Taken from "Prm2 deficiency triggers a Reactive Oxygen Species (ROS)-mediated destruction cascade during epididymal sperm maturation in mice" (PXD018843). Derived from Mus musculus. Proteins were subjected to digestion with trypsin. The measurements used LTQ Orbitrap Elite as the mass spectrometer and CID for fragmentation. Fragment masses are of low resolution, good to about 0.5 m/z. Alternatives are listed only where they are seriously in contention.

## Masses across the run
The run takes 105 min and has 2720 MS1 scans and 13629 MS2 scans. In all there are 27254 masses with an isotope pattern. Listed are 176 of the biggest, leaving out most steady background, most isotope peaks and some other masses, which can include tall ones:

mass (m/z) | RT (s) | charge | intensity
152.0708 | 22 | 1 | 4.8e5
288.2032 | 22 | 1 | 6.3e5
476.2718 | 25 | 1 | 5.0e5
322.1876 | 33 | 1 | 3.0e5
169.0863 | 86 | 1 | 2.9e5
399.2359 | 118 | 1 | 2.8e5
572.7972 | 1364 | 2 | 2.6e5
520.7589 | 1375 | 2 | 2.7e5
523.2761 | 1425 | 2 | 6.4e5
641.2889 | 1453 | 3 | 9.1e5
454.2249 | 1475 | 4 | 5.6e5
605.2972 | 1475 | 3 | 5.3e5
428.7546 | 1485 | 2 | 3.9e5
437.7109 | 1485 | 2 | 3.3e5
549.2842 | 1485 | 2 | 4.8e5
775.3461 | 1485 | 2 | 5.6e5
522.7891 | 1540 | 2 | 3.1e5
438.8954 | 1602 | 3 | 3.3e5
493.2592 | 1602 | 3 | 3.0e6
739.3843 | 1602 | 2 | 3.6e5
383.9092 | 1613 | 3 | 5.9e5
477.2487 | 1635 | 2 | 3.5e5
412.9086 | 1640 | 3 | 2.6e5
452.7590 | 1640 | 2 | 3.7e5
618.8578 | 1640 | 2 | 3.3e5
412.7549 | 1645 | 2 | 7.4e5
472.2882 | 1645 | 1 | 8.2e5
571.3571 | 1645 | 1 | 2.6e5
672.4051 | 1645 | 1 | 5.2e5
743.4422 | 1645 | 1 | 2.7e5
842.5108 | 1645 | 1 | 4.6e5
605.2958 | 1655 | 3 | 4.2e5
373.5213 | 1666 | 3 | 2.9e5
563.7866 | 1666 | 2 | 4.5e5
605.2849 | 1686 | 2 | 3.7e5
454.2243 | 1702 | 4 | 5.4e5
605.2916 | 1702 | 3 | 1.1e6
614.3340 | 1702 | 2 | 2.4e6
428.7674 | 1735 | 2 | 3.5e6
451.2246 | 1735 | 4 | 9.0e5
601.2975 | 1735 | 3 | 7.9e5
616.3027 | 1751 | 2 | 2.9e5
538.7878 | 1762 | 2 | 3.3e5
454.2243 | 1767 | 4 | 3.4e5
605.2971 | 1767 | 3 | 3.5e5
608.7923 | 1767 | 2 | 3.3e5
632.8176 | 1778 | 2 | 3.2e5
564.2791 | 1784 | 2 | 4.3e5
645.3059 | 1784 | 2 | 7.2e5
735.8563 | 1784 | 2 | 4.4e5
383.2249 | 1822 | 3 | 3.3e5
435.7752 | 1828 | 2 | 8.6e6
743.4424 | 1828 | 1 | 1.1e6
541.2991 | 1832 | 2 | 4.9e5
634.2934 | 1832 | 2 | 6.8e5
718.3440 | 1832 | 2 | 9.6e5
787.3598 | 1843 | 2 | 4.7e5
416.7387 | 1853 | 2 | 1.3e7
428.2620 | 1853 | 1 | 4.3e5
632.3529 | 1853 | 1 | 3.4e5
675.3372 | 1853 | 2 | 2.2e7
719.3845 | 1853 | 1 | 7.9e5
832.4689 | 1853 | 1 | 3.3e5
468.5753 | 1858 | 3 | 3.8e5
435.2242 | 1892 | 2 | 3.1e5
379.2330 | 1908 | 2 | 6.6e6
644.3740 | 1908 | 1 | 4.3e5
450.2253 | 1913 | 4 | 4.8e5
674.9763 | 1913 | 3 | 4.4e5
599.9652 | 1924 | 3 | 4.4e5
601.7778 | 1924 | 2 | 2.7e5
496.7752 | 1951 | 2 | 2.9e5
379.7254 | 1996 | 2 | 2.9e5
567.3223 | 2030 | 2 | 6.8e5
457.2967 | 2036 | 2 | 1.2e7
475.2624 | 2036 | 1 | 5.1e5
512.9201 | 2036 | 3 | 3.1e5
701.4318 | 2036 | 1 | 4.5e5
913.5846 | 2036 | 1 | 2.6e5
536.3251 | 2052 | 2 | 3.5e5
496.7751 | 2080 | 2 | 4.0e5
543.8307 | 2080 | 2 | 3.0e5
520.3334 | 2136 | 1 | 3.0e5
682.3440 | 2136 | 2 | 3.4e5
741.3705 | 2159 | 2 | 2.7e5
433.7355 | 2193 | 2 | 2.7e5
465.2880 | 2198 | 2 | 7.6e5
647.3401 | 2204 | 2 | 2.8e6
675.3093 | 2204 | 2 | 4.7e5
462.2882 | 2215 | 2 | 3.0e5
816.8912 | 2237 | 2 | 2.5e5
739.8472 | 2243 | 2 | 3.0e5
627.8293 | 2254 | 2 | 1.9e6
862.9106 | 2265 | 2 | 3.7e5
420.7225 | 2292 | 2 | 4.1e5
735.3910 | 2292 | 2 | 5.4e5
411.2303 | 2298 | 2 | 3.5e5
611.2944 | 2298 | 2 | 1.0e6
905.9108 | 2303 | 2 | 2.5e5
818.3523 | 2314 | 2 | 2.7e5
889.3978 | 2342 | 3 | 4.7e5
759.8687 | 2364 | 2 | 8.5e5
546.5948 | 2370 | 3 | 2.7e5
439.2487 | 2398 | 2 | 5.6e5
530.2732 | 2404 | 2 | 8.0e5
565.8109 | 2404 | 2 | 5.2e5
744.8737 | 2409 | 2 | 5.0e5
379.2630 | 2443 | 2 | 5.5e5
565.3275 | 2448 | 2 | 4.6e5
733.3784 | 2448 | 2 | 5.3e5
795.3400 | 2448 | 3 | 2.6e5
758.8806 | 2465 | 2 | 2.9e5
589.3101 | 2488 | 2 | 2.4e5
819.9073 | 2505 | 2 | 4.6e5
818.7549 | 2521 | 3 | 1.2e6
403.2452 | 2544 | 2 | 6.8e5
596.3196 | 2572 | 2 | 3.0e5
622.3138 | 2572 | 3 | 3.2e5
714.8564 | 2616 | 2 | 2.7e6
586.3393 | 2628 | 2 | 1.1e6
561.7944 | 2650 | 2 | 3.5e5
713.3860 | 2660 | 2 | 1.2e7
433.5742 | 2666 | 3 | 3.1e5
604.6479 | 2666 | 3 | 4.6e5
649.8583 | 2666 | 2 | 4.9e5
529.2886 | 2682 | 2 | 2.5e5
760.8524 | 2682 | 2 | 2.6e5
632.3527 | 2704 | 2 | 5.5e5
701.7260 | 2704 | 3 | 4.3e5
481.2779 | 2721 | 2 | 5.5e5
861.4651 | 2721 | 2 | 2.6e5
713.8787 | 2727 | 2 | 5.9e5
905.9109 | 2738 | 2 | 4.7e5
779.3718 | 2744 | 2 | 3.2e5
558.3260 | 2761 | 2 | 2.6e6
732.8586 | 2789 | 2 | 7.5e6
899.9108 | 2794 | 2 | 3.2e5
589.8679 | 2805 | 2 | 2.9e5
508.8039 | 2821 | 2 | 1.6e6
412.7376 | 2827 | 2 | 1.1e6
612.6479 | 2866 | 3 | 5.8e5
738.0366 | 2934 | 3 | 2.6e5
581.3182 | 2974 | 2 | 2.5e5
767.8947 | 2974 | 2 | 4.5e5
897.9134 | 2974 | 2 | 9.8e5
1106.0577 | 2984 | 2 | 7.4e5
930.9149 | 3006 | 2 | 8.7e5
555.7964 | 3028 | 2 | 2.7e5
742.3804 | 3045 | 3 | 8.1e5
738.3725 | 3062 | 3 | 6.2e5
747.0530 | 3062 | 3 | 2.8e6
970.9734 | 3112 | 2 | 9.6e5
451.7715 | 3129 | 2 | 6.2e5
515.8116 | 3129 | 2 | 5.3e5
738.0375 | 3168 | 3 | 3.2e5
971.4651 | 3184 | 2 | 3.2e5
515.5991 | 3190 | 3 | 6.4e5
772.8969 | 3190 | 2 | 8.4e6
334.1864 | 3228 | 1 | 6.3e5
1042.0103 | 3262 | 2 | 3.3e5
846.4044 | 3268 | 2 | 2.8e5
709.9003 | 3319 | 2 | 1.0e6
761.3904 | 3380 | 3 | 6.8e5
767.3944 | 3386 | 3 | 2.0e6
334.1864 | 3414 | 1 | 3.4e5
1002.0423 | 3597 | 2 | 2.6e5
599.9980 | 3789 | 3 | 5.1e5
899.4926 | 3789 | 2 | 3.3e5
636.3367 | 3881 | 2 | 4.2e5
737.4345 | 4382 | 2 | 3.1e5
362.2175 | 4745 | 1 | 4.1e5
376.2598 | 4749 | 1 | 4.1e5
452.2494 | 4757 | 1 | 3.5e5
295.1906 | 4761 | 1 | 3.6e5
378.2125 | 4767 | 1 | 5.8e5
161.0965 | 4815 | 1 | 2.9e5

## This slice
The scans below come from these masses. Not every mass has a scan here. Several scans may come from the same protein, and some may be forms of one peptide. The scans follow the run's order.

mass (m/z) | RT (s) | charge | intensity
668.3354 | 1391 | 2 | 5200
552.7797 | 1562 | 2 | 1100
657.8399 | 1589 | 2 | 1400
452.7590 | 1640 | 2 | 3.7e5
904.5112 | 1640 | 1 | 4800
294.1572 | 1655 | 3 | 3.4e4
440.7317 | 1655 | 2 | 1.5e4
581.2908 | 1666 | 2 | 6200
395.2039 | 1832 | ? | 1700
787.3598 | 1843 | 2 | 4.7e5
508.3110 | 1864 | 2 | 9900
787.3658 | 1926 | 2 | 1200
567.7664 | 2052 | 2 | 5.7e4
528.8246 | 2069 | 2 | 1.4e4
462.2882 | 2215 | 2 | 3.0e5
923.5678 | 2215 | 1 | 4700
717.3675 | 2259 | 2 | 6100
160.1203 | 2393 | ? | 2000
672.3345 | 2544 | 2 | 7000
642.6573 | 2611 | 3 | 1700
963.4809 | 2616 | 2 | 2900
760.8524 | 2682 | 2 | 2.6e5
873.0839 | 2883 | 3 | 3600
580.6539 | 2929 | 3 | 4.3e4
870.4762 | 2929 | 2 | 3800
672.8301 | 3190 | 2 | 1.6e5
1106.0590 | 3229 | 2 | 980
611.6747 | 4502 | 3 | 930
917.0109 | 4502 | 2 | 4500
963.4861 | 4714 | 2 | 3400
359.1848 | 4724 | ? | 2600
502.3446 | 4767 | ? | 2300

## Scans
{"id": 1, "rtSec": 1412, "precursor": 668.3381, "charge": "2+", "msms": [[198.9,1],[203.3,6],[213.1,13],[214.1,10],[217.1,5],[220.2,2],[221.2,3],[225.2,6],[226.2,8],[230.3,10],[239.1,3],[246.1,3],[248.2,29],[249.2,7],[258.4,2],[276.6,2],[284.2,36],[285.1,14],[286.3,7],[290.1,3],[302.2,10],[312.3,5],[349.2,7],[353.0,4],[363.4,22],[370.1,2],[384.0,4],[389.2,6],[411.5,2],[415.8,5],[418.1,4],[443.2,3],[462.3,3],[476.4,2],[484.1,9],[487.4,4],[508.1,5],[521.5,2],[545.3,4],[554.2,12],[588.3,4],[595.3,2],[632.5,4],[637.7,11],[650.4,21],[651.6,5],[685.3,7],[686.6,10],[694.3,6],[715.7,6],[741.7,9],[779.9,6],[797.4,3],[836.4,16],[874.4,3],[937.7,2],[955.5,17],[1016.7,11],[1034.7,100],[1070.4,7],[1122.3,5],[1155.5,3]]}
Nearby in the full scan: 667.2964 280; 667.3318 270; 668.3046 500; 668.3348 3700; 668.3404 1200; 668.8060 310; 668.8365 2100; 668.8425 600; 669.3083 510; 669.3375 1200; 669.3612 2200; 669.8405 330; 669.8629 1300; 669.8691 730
Peak annotations:
* 1034.7 = y10
* 284.2 = b3-H2O
* 248.2 = y2
* 650.4 = y6
* 955.5 = b10-H2O
* 836.4 = y8
* 302.2 = b3
* 230.3 = y2-H2O
* 651.6 = y6 isotope
* 874.4 = b9
* 462.3 = y4
Candidate: STLPTGETSVDTK (prob. 99%)

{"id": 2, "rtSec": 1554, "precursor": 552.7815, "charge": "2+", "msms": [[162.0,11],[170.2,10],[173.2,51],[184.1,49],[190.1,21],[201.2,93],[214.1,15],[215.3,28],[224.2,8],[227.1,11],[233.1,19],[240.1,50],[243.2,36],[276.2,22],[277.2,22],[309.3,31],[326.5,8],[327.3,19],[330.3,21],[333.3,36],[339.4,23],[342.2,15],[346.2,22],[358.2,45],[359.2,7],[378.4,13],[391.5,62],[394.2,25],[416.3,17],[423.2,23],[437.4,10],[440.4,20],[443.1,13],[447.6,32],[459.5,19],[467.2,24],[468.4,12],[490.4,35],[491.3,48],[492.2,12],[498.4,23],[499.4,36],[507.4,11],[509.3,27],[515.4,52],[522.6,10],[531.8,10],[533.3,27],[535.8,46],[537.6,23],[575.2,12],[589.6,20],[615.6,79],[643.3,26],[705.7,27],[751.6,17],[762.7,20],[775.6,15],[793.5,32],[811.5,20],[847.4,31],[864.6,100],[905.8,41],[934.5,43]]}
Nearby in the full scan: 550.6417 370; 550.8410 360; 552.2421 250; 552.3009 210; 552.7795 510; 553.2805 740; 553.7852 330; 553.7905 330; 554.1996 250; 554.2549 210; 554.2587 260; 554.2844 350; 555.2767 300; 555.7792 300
Peak annotations:
* 201.2 = b2
* 615.6 = b6
* 391.5 = y3
* 173.2 = a2
* 490.4 = y4
* 498.4 = b5-H2O
* 276.2 = y2
* 330.3 = b3
* 589.6 = y5
* 811.5 = b8-H2O
* 459.5 = b4
* 775.6 = y7
Candidate: SLEEGVVDTR (prob. 99%)

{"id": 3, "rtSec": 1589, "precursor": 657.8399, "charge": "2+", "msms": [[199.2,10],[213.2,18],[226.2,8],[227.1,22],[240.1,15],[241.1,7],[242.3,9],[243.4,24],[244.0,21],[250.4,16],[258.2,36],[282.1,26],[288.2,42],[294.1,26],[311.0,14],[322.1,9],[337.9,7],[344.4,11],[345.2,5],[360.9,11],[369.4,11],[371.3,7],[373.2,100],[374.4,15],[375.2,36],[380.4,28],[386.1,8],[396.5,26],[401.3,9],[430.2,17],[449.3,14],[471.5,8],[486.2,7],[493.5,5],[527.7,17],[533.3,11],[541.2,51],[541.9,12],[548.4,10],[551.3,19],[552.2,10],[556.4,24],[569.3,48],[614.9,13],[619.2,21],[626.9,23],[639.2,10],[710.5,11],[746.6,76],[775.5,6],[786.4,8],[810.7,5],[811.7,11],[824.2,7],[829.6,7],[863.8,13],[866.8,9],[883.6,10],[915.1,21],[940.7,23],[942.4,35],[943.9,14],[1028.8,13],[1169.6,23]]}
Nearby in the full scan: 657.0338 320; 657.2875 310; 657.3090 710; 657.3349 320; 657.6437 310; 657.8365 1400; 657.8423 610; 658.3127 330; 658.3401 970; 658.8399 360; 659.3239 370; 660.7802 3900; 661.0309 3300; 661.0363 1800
Peak annotations:
* 373.2 = y3
* 746.6 = y6
* 569.3 = b6
* 288.2 = b3
* 258.2 = y2-H2O
* 375.2 = b4
* 942.4 = b9
* 940.7 = y8
* 551.3 = b6-H2O
* 883.6 = y7
* 829.6 = b8
* 486.2 = y4
Candidate: SSISGHPYLPEK (prob. 98%)

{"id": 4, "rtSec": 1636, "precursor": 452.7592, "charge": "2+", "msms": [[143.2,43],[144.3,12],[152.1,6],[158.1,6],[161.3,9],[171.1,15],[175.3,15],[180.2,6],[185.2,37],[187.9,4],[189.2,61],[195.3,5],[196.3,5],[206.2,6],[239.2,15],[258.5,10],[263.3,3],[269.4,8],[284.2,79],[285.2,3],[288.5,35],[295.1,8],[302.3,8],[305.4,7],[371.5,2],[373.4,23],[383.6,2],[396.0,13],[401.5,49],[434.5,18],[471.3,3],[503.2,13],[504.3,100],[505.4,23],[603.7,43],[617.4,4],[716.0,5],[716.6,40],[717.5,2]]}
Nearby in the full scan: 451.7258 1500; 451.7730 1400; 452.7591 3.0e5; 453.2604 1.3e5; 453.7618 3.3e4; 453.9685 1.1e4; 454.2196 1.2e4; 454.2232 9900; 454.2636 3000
Peak annotations:
* 504.3 = y4
* 189.2 = b2
* 401.5 = b4
* 603.7 = y5
* 716.6 = y6
* 288.5 = y2
* 373.4 = a4
* 505.4 = y4 isotope
* 175.3 = y1
* 171.1 = b2-H2O
* 161.3 = a2
* 302.3 = b3
* 617.4 = b6
* 383.6 = b4-H2O
* 717.5 = y6 isotope
Candidate: STLVSEIR (prob. 95%)

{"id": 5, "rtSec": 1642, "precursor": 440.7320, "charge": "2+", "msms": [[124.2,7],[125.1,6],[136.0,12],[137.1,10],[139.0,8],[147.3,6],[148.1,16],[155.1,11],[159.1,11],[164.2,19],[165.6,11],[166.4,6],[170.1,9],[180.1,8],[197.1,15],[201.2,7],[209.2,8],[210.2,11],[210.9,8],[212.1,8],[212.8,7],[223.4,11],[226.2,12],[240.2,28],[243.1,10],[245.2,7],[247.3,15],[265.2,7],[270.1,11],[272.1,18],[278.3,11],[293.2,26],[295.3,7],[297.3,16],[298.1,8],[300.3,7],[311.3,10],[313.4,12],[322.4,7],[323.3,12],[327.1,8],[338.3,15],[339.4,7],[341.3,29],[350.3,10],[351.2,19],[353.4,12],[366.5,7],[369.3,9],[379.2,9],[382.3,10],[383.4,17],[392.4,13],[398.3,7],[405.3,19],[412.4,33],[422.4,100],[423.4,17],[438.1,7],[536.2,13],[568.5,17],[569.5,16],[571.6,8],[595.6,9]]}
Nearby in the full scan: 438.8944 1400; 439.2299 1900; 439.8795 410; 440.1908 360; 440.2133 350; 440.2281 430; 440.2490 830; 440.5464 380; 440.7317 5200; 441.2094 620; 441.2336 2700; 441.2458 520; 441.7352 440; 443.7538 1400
Peak annotations:
* 412.4 = y3
* 341.3 = b3
* 148.1 = y1
* 136.0 = Y immonium
* 313.4 = a3
* 323.3 = b3-H2O
* 270.1 = b2
* 311.3 = y2
Candidate: LRAQTYE (prob. 95%)

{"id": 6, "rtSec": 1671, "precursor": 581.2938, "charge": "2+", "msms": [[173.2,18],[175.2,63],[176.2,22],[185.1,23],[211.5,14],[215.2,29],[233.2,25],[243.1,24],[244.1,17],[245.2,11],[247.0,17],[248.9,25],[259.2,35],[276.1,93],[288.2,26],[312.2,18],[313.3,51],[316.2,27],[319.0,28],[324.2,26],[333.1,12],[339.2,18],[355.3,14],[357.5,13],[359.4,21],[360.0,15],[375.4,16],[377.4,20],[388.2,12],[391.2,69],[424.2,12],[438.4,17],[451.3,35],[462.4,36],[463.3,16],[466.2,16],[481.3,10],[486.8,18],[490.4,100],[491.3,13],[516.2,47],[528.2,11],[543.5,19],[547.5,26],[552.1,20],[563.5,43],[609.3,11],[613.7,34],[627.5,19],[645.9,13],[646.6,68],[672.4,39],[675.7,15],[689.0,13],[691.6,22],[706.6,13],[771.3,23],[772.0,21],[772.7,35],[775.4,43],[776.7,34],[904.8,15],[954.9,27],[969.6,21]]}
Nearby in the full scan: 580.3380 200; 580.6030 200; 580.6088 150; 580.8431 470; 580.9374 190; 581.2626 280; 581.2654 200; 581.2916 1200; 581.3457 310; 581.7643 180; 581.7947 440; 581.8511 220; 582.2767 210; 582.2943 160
Against scan 2, this peptide measures about 57.02 Da heavier. Shared peaks include that scan's y2, y3, y4 and y7. Moved by the same mass: scan 2's b4 to 516.2 (b5 here), b6 to 672.4 (b7 here), y5 to 646.6 (y6 here).
Peak annotations:
* 490.4 = y4
* 276.1 = y2
* 391.2 = y3
* 646.6 = y6
* 175.2 = y1
* 516.2 = b5
* 775.4 = y7
* 672.4 = b7
* 259.2 = y2-NH3
* 969.6 = b10-H2O
* 491.3 = y4 isotope
* 388.2 = y7++
Candidate: GSLEEGVVDTR (prob. 99%)

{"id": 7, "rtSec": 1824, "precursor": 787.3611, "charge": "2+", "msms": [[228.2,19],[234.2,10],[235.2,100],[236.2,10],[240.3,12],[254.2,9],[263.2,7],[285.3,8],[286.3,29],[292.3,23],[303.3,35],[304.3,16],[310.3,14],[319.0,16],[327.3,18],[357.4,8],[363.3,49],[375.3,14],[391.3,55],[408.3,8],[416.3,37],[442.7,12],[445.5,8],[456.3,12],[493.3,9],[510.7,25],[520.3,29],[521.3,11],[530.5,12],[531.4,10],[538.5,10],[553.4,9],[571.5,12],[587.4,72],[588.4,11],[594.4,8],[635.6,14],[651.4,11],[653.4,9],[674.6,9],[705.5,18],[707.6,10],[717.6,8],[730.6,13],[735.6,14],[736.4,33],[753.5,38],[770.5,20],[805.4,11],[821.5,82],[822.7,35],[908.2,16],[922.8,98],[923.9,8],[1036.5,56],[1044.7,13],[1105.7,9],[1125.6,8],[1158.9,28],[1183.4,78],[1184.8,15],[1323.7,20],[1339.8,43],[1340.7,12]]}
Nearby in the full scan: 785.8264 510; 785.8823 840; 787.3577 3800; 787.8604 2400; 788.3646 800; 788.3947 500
Peak annotations:
* 235.2 = b2
* 922.8 = y8
* 821.5 = y7
* 587.4 = y5
* 1036.5 = y9
* 391.3 = b4
* 363.3 = a4
* 1339.8 = y12
* 753.5 = b7
* 416.3 = y3
* 822.7 = y7 isotope
* 303.3 = y2
* 736.4 = b7-NH3
* 286.3 = y2-NH3
* 520.3 = b5-H2O
* 292.3 = b3
* 1044.7 = b10
* 530.5 = y4
* 1340.7 = y12 isotope
* 588.4 = y5 isotope
* 521.3 = b5-H2O isotope
* 923.9 = y8 isotope
Candidate: SM[Oxidation]GVFNTSM[Oxidation]GNLQR (prob. 99%)

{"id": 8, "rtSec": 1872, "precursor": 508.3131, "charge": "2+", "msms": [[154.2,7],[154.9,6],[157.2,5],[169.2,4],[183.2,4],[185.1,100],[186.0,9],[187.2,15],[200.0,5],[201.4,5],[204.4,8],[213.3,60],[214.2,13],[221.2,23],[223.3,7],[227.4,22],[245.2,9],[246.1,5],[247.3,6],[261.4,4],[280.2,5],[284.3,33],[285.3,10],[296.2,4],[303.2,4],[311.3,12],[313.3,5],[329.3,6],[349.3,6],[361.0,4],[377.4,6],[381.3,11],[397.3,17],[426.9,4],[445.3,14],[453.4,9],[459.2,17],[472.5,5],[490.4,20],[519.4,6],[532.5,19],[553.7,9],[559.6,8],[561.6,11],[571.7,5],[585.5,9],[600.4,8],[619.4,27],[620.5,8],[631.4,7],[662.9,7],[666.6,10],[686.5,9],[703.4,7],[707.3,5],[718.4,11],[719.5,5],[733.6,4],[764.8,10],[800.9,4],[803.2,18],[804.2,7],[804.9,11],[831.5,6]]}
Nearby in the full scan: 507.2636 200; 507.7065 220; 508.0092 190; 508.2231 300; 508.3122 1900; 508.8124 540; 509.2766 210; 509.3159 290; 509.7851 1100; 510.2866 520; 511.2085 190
Peak annotations:
* 185.1 = a2
* 213.3 = b2
* 284.3 = b3
* 619.4 = y6
* 397.3 = b4
* 187.2 = y2-NH3
* 445.3 = y4
* 620.5 = y6 isotope
Candidate: IVAISSIQGK (prob. 99%)

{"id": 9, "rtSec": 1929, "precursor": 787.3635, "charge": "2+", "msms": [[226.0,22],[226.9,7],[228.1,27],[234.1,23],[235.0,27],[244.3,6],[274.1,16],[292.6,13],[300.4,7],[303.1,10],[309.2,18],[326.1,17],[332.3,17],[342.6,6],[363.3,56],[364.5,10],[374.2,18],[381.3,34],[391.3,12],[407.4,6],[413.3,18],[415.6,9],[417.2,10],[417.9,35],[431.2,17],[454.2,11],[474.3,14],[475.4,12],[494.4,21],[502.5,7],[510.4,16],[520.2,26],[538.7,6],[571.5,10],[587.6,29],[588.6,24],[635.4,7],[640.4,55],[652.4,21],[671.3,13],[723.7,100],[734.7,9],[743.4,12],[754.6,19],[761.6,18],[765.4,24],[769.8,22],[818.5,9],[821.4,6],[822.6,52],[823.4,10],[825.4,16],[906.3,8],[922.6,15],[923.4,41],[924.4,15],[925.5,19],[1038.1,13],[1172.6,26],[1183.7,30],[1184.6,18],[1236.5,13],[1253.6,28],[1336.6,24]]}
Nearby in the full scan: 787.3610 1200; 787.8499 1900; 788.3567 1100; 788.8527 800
Same precursor as scan 7, but 2 min later. Recurring here: that scan's b2, b4, y2, y5, y7 and y8.
Peak annotations:
* 363.3 = a4
* 822.6 = b8-H2O
* 1183.7 = y10
* 587.6 = y5
* 1253.6 = b12-H2O
* 235.0 = b2
* 520.2 = b5-H2O
* 652.4 = b6
* 1184.6 = y10 isotope
* 274.1 = b3-H2O
* 510.4 = a5
* 922.6 = y8
* 391.3 = b4
* 303.1 = y2
* 635.4 = b6-NH3
* 821.4 = y7
Candidate: SM[Oxidation]GVFNTSM[Oxidation]GNLQR (prob. 99%)

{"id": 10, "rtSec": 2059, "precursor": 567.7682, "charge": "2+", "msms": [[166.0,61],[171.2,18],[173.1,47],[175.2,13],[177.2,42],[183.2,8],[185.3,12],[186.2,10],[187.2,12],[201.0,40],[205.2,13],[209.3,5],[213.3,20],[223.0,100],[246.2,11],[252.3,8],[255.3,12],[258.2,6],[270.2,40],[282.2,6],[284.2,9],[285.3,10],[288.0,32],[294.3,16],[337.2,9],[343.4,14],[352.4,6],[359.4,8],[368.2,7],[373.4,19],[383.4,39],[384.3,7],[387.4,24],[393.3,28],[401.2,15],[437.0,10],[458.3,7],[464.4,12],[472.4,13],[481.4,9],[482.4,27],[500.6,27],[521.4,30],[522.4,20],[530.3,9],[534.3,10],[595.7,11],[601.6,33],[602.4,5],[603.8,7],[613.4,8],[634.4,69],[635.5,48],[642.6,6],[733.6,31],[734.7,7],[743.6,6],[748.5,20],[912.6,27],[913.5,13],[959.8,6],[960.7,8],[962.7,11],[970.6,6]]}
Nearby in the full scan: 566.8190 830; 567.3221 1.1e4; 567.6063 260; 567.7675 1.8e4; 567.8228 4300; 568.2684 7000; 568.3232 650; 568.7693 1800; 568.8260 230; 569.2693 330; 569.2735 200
Peak annotations:
* 223.0 = y2
* 166.0 = y1
* 173.1 = b2
* 270.2 = b3-H2O
* 601.6 = y6
* 288.0 = b3
* 393.3 = y4
* 912.6 = b9
* 387.4 = b4
* 748.5 = y7
* 294.3 = y3
* 205.2 = y2-H2O
* 913.5 = b9 isotope
* 962.7 = y9
* 534.3 = b5
* 530.3 = y5
* 359.4 = a4
* 602.4 = y6 isotope
Candidate: ATDVM[Oxidation]AHVAGF (prob. 99%)

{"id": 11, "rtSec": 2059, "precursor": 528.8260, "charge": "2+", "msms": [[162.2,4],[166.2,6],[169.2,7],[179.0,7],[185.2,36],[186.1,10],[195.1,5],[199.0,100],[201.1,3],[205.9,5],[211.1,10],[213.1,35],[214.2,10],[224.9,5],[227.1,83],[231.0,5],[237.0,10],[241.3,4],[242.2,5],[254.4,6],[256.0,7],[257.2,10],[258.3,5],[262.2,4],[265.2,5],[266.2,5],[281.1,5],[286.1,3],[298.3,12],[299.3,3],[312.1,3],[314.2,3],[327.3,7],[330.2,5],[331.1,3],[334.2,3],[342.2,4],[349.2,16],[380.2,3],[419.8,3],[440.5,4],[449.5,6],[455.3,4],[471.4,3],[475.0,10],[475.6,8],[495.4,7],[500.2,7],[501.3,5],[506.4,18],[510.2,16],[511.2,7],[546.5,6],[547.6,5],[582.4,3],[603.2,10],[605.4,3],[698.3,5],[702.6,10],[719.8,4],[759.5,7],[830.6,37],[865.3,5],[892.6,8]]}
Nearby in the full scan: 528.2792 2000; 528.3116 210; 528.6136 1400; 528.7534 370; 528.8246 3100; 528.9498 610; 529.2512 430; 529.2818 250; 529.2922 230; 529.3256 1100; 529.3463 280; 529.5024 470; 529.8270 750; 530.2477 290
Peak annotations:
* 199.0 = a2
* 227.1 = b2
* 830.6 = y10
* 298.3 = b3
* 702.6 = y8
* 475.6 = y5
* 892.6 = b11-H2O
* 327.3 = a4
* 759.5 = y9
* 546.5 = y6
* 582.4 = b7
Candidate: LLAGGVAAAVSK (prob. 30%)

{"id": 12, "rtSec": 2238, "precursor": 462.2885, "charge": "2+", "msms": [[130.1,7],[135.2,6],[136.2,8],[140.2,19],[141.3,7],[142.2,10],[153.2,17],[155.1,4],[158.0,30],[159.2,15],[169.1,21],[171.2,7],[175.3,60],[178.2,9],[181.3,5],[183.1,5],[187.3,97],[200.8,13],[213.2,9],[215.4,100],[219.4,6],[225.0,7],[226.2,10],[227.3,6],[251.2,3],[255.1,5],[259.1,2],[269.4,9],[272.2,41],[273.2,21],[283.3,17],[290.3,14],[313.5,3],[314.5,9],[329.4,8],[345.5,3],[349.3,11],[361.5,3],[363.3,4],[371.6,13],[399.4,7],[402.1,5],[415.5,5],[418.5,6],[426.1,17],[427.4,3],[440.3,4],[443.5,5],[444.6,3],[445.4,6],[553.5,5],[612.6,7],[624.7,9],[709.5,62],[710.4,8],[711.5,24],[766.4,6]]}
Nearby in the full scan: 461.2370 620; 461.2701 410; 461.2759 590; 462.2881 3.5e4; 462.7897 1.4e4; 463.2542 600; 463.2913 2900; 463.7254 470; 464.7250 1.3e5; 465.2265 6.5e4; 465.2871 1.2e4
Peak annotations:
* 215.4 = b2
* 187.3 = a2
* 709.5 = y6
* 175.3 = y1
* 272.2 = y2
* 710.4 = y6 isotope
* 612.6 = y5
* 553.5 = b5
* 440.3 = b4
Candidate: TLPQIVPR (prob. 95%)

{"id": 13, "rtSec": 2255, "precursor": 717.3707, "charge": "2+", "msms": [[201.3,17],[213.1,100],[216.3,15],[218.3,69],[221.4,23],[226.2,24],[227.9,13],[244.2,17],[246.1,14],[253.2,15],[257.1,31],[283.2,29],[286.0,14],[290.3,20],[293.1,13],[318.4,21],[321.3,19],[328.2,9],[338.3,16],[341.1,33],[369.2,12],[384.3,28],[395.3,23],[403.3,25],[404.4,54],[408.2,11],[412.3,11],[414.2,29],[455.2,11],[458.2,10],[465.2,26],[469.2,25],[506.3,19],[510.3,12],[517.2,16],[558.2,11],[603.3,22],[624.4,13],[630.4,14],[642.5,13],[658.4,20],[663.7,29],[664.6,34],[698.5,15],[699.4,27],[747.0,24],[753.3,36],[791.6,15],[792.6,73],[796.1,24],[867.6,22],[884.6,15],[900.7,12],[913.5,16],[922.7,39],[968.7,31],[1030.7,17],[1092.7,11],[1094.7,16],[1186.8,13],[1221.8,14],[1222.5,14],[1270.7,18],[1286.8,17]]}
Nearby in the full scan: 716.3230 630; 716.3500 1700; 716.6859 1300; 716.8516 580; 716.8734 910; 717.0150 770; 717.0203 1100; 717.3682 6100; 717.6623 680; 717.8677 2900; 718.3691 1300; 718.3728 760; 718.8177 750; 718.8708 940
Peak annotations:
* 213.1 = b2
* 792.6 = y7
* 218.3 = y2
* 404.4 = y4
* 664.6 = y6
* 1270.7 = b12-NH3
* 1030.7 = b9
* 1221.8 = y11
* 624.4 = b6-H2O
* 642.5 = b6
* 1092.7 = y10
Candidate: VLEGNEQFIDAAK (prob. 99%)

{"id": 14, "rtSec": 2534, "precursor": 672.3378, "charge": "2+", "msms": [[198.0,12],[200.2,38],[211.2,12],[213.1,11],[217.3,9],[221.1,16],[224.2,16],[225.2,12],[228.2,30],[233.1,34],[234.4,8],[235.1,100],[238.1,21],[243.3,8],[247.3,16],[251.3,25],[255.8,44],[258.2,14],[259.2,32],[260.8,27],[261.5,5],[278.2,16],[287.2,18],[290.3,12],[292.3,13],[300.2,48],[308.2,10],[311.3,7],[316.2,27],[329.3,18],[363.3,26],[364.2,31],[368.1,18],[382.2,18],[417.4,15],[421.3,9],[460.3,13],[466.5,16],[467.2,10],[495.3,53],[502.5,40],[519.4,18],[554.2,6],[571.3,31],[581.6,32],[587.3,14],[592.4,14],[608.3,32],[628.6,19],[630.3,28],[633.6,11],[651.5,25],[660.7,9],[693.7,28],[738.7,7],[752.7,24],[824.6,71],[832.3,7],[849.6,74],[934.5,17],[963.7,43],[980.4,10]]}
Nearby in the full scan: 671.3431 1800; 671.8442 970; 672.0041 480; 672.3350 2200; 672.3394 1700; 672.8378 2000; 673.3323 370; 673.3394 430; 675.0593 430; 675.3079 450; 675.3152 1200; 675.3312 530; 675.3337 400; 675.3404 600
Peak annotations:
* 235.1 = y2
* 849.6 = b8
* 495.3 = y4
* 200.2 = a2
* 228.2 = b2
* 651.5 = y6
* 752.7 = y7
* 382.2 = y3
* 592.4 = b5
* 211.2 = b2-NH3
* 217.3 = y2-H2O
* 832.3 = b8-NH3
Candidate: NLHNITGVLM[Oxidation]TD (prob. 98%)

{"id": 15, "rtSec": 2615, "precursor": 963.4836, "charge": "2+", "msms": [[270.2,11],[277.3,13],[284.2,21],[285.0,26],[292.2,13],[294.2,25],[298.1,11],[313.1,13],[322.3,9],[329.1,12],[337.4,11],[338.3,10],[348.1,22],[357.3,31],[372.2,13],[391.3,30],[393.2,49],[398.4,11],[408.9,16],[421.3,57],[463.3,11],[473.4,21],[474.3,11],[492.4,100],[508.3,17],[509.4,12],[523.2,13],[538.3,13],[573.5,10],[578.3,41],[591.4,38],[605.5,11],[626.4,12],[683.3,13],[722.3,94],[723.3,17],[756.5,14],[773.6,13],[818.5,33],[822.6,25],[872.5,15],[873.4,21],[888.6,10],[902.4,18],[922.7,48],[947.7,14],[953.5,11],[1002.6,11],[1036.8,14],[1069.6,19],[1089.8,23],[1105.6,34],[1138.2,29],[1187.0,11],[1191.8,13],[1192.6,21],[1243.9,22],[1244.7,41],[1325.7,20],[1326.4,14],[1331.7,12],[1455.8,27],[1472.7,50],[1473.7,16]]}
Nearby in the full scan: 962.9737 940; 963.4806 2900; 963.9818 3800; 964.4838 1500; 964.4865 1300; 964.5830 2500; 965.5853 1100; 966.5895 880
Peak annotations:
* 722.3 = y8
* 1472.7 = y15
* 922.7 = y10
* 578.3 = y6
* 1105.6 = b11
* 1325.7 = y14
* 723.3 = y8 isotope
* 1473.7 = y15 isotope
* 872.5 = b9-H2O
* 313.1 = a4
* 1331.7 = b14-NH3
Candidate: GPVSLFSTTNTVGSSGTTGR (prob. 90%)

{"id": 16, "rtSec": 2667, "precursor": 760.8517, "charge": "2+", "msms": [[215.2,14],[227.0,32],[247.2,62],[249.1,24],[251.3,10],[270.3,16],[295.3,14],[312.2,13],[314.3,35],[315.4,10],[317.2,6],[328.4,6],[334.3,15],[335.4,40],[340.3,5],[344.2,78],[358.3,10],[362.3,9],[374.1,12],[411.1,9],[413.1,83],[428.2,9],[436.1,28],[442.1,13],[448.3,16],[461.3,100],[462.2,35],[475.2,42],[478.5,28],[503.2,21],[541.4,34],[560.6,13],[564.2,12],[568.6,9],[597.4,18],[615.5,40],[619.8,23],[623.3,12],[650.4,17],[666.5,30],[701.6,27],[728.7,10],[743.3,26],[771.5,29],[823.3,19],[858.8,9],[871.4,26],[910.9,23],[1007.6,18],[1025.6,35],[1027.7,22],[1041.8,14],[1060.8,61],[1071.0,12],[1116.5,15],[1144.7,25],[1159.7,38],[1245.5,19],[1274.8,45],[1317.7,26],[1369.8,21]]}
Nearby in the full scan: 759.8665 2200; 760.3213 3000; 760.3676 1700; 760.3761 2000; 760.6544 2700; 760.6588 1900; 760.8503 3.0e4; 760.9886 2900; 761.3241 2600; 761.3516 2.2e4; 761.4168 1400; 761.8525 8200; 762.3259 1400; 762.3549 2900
Peak annotations:
* 461.3 = y4
* 247.2 = y2
* 1060.8 = b9
* 1274.8 = b11
* 475.2 = a4
* 1159.7 = b10
* 462.2 = y4 isotope
* 871.4 = y8
* 503.2 = b4
* 650.4 = b5
* 560.6 = y5
* 312.2 = a3
* 362.3 = y3
* 328.4 = y6-H2O++
* 340.3 = b3
Candidate: HSDYM[Oxidation]TPLVVDVE (prob. 98%)

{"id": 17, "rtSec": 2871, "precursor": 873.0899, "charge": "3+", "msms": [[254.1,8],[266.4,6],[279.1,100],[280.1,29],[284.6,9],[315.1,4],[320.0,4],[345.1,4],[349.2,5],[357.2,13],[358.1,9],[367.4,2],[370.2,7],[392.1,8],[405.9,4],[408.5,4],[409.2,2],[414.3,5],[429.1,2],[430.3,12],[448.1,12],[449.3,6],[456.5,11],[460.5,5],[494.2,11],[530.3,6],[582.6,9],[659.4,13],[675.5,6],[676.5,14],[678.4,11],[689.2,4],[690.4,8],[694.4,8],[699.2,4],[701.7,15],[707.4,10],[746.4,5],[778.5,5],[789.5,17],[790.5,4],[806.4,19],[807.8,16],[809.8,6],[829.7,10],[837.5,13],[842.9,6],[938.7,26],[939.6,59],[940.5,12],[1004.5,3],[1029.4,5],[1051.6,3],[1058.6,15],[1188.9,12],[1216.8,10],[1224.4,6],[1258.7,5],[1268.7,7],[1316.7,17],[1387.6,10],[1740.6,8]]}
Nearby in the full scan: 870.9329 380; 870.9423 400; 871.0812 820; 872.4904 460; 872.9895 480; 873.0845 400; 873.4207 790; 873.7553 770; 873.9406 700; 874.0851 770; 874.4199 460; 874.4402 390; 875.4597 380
Peak annotations: nothing assigned
Candidate: none found

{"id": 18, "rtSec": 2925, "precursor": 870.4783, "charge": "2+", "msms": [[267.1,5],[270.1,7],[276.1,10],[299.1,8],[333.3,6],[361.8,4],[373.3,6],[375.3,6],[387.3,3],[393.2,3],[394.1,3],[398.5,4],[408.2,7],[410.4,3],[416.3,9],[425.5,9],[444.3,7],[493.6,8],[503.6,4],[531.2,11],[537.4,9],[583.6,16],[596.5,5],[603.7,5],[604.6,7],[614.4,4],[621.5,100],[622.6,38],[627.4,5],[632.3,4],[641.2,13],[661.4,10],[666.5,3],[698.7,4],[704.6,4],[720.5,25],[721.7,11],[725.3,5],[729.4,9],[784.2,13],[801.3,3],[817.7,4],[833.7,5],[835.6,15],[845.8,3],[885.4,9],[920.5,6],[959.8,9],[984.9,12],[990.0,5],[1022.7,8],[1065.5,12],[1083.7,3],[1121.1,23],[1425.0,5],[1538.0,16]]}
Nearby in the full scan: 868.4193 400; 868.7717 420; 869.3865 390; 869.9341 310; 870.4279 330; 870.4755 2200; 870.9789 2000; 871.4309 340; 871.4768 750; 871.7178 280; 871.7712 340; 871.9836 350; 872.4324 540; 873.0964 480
Peak annotations:
* 621.5 = y5
* 622.6 = y5 isotope
* 720.5 = y6
* 531.2 = b5
* 416.3 = a4
* 425.5 = y3
* 408.2 = y3-NH3
* 444.3 = b4
* 920.5 = y8
* 1425.0 = y13
* 833.7 = y7
Candidate: APFQSSTTSLVPVHLR (prob. 99%)

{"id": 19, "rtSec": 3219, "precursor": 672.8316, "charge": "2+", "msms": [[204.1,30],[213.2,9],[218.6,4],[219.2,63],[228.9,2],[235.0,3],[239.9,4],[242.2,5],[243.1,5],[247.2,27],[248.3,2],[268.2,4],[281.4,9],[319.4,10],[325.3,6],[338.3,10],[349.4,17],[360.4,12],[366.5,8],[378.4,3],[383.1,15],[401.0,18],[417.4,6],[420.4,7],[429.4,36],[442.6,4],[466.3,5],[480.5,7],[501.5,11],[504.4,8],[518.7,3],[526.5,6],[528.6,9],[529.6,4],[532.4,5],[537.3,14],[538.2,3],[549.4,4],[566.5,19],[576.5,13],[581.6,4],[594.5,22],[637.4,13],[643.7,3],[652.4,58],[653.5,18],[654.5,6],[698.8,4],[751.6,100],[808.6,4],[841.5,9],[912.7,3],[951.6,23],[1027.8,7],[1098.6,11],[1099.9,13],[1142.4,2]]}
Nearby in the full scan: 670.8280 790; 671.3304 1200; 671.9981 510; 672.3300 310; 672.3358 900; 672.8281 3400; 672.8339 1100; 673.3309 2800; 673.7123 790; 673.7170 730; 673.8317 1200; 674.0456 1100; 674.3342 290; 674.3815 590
Peak annotations:
* 751.6 = y7
* 652.4 = y6
* 204.1 = y2
* 594.5 = b6
* 653.5 = y6 isotope
* 383.1 = b4-NH3
* 537.3 = b5
* 576.5 = b6-H2O
* 466.3 = y4
* 808.6 = y8
* 268.2 = b3-H2O
* 538.2 = b5 isotope
Candidate: VSVNHGVEGDFGK (prob. 75%)

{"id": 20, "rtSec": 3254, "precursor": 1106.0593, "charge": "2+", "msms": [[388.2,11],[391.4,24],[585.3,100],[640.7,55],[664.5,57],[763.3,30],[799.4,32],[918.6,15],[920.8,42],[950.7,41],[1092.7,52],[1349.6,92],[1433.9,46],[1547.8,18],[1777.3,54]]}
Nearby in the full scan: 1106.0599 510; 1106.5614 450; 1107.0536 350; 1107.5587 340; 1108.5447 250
Peak annotations:
* 664.5 = y6 or b6
* 1092.7 = y10
* 1433.9 = y13
* 1547.8 = b14 or y14
Candidate: LGEHNINVLEGNEQFIDAAK (prob. 60%)

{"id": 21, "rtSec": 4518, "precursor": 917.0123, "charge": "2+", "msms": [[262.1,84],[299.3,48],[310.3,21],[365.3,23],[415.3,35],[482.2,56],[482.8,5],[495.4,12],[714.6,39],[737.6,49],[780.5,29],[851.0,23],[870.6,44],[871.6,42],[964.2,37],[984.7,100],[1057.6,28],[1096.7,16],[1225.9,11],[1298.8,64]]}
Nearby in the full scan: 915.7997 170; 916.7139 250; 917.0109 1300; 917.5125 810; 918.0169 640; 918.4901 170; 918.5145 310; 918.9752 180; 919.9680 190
Peak annotations:
* 262.1 = y2
* 482.2 = y4
* 737.6 = b8
* 870.6 = y8
* 1096.7 = y10
* 1225.9 = y11
Candidate: LALPAAAELLSTVTGYSR (prob. 90%)

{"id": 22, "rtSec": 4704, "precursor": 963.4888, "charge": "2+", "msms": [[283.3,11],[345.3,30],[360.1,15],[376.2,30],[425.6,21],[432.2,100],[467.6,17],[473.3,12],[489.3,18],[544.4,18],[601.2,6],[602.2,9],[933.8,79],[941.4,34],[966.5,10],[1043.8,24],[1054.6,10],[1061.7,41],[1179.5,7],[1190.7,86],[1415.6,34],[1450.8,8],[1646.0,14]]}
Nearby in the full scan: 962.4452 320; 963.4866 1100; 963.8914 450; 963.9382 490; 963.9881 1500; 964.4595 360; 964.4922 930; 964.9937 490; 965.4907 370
Peak annotations:
* 432.2 = y4
* 1190.7 = y11
* 933.8 = y9
* 1061.7 = y10
* 345.3 = y3
* 1043.8 = y10-H2O
* 467.6 = y9++
* 1450.8 = y13
* 1179.5 = b10
Candidate: TM[Oxidation]VQFLEQGETTLSVAR (prob. 90%)

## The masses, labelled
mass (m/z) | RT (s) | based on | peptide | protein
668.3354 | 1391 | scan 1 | STLPTGETSVDTK | Garin3
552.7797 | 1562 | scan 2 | SLEEGVVDTR | Ment
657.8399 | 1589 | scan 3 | SSISGHPYLPEK | SPMIP6
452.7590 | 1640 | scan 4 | STLVSEIR | Garin3
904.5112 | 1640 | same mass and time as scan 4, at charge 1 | STLVSEIR | Garin3
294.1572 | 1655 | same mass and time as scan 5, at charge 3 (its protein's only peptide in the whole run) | LRAQTYE | Septin10 (rests on one peptide)
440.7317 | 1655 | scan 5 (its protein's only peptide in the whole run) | LRAQTYE | Septin10 (rests on one peptide)
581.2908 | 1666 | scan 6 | GSLEEGVVDTR | Ment
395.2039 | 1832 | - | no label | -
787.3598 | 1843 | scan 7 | SM[Oxidation]GVFNTSM[Oxidation]GNLQR | Garin3
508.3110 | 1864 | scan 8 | IVAISSIQGK | Dhrs7b
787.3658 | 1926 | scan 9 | SM[Oxidation]GVFNTSM[Oxidation]GNLQR | Garin3
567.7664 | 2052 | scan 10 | ATDVM[Oxidation]AHVAGF | Fahd2a
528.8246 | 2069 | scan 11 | LLAGGVAAAVSK (only a guess) | Slc25a31, if the peptide is right
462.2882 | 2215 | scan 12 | TLPQIVPR | SPMIP6
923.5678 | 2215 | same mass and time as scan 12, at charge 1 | TLPQIVPR | SPMIP6
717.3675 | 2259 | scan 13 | VLEGNEQFIDAAK | Prss1
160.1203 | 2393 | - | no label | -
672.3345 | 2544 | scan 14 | NLHNITGVLM[Oxidation]TD | Akap4
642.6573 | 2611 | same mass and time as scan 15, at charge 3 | GPVSLFSTTNTVGSSGTTGR | Ment
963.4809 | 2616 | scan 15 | GPVSLFSTTNTVGSSGTTGR | Ment
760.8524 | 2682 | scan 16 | HSDYM[Oxidation]TPLVVDVE | Cimap1a
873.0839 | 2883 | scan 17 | no label | -
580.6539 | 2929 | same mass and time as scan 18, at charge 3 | APFQSSTTSLVPVHLR | Ment
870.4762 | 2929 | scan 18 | APFQSSTTSLVPVHLR | Ment
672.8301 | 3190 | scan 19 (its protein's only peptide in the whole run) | VSVNHGVEGDFGK (uncertain) | Zfp292, if the peptide is right (rests on one peptide)
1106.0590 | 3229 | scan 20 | LGEHNINVLEGNEQFIDAAK (uncertain) | Prss1, if the peptide is right
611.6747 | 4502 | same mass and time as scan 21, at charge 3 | LALPAAAELLSTVTGYSR | Ment
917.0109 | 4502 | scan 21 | LALPAAAELLSTVTGYSR | Ment
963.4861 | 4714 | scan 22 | TM[Oxidation]VQFLEQGETTLSVAR | Fahd2a
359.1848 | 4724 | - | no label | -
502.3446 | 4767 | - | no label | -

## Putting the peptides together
- Scans 1, 4, 7 and 9: 3 peptides of Golgi-associated RAB2B interactor protein 3 (Garin3, Q5STT6). These scans cover residues 24-37 and 193-213 of its 665 residues.
- Scans 2, 6, 15, 18 and 21: 5 peptides of Protein MENT (Ment, Q569E4). These scans cover residues 83-100, 113-123, 128-147 and 287-302 of its 350 residues.
- Scans 3 and 12: 2 peptides of Sperm microtubule inner protein 6 (SPMIP6, Q2MH31). These scans cover residues 75-86 and 172-179 of its 260 residues.
- Scans 10 and 22: 2 peptides of Oxaloacetate tautomerase Fahd2a, mitochondrial (Fahd2a, Q3TC72). These scans cover residues 65-81 and 175-185 of its 313 residues.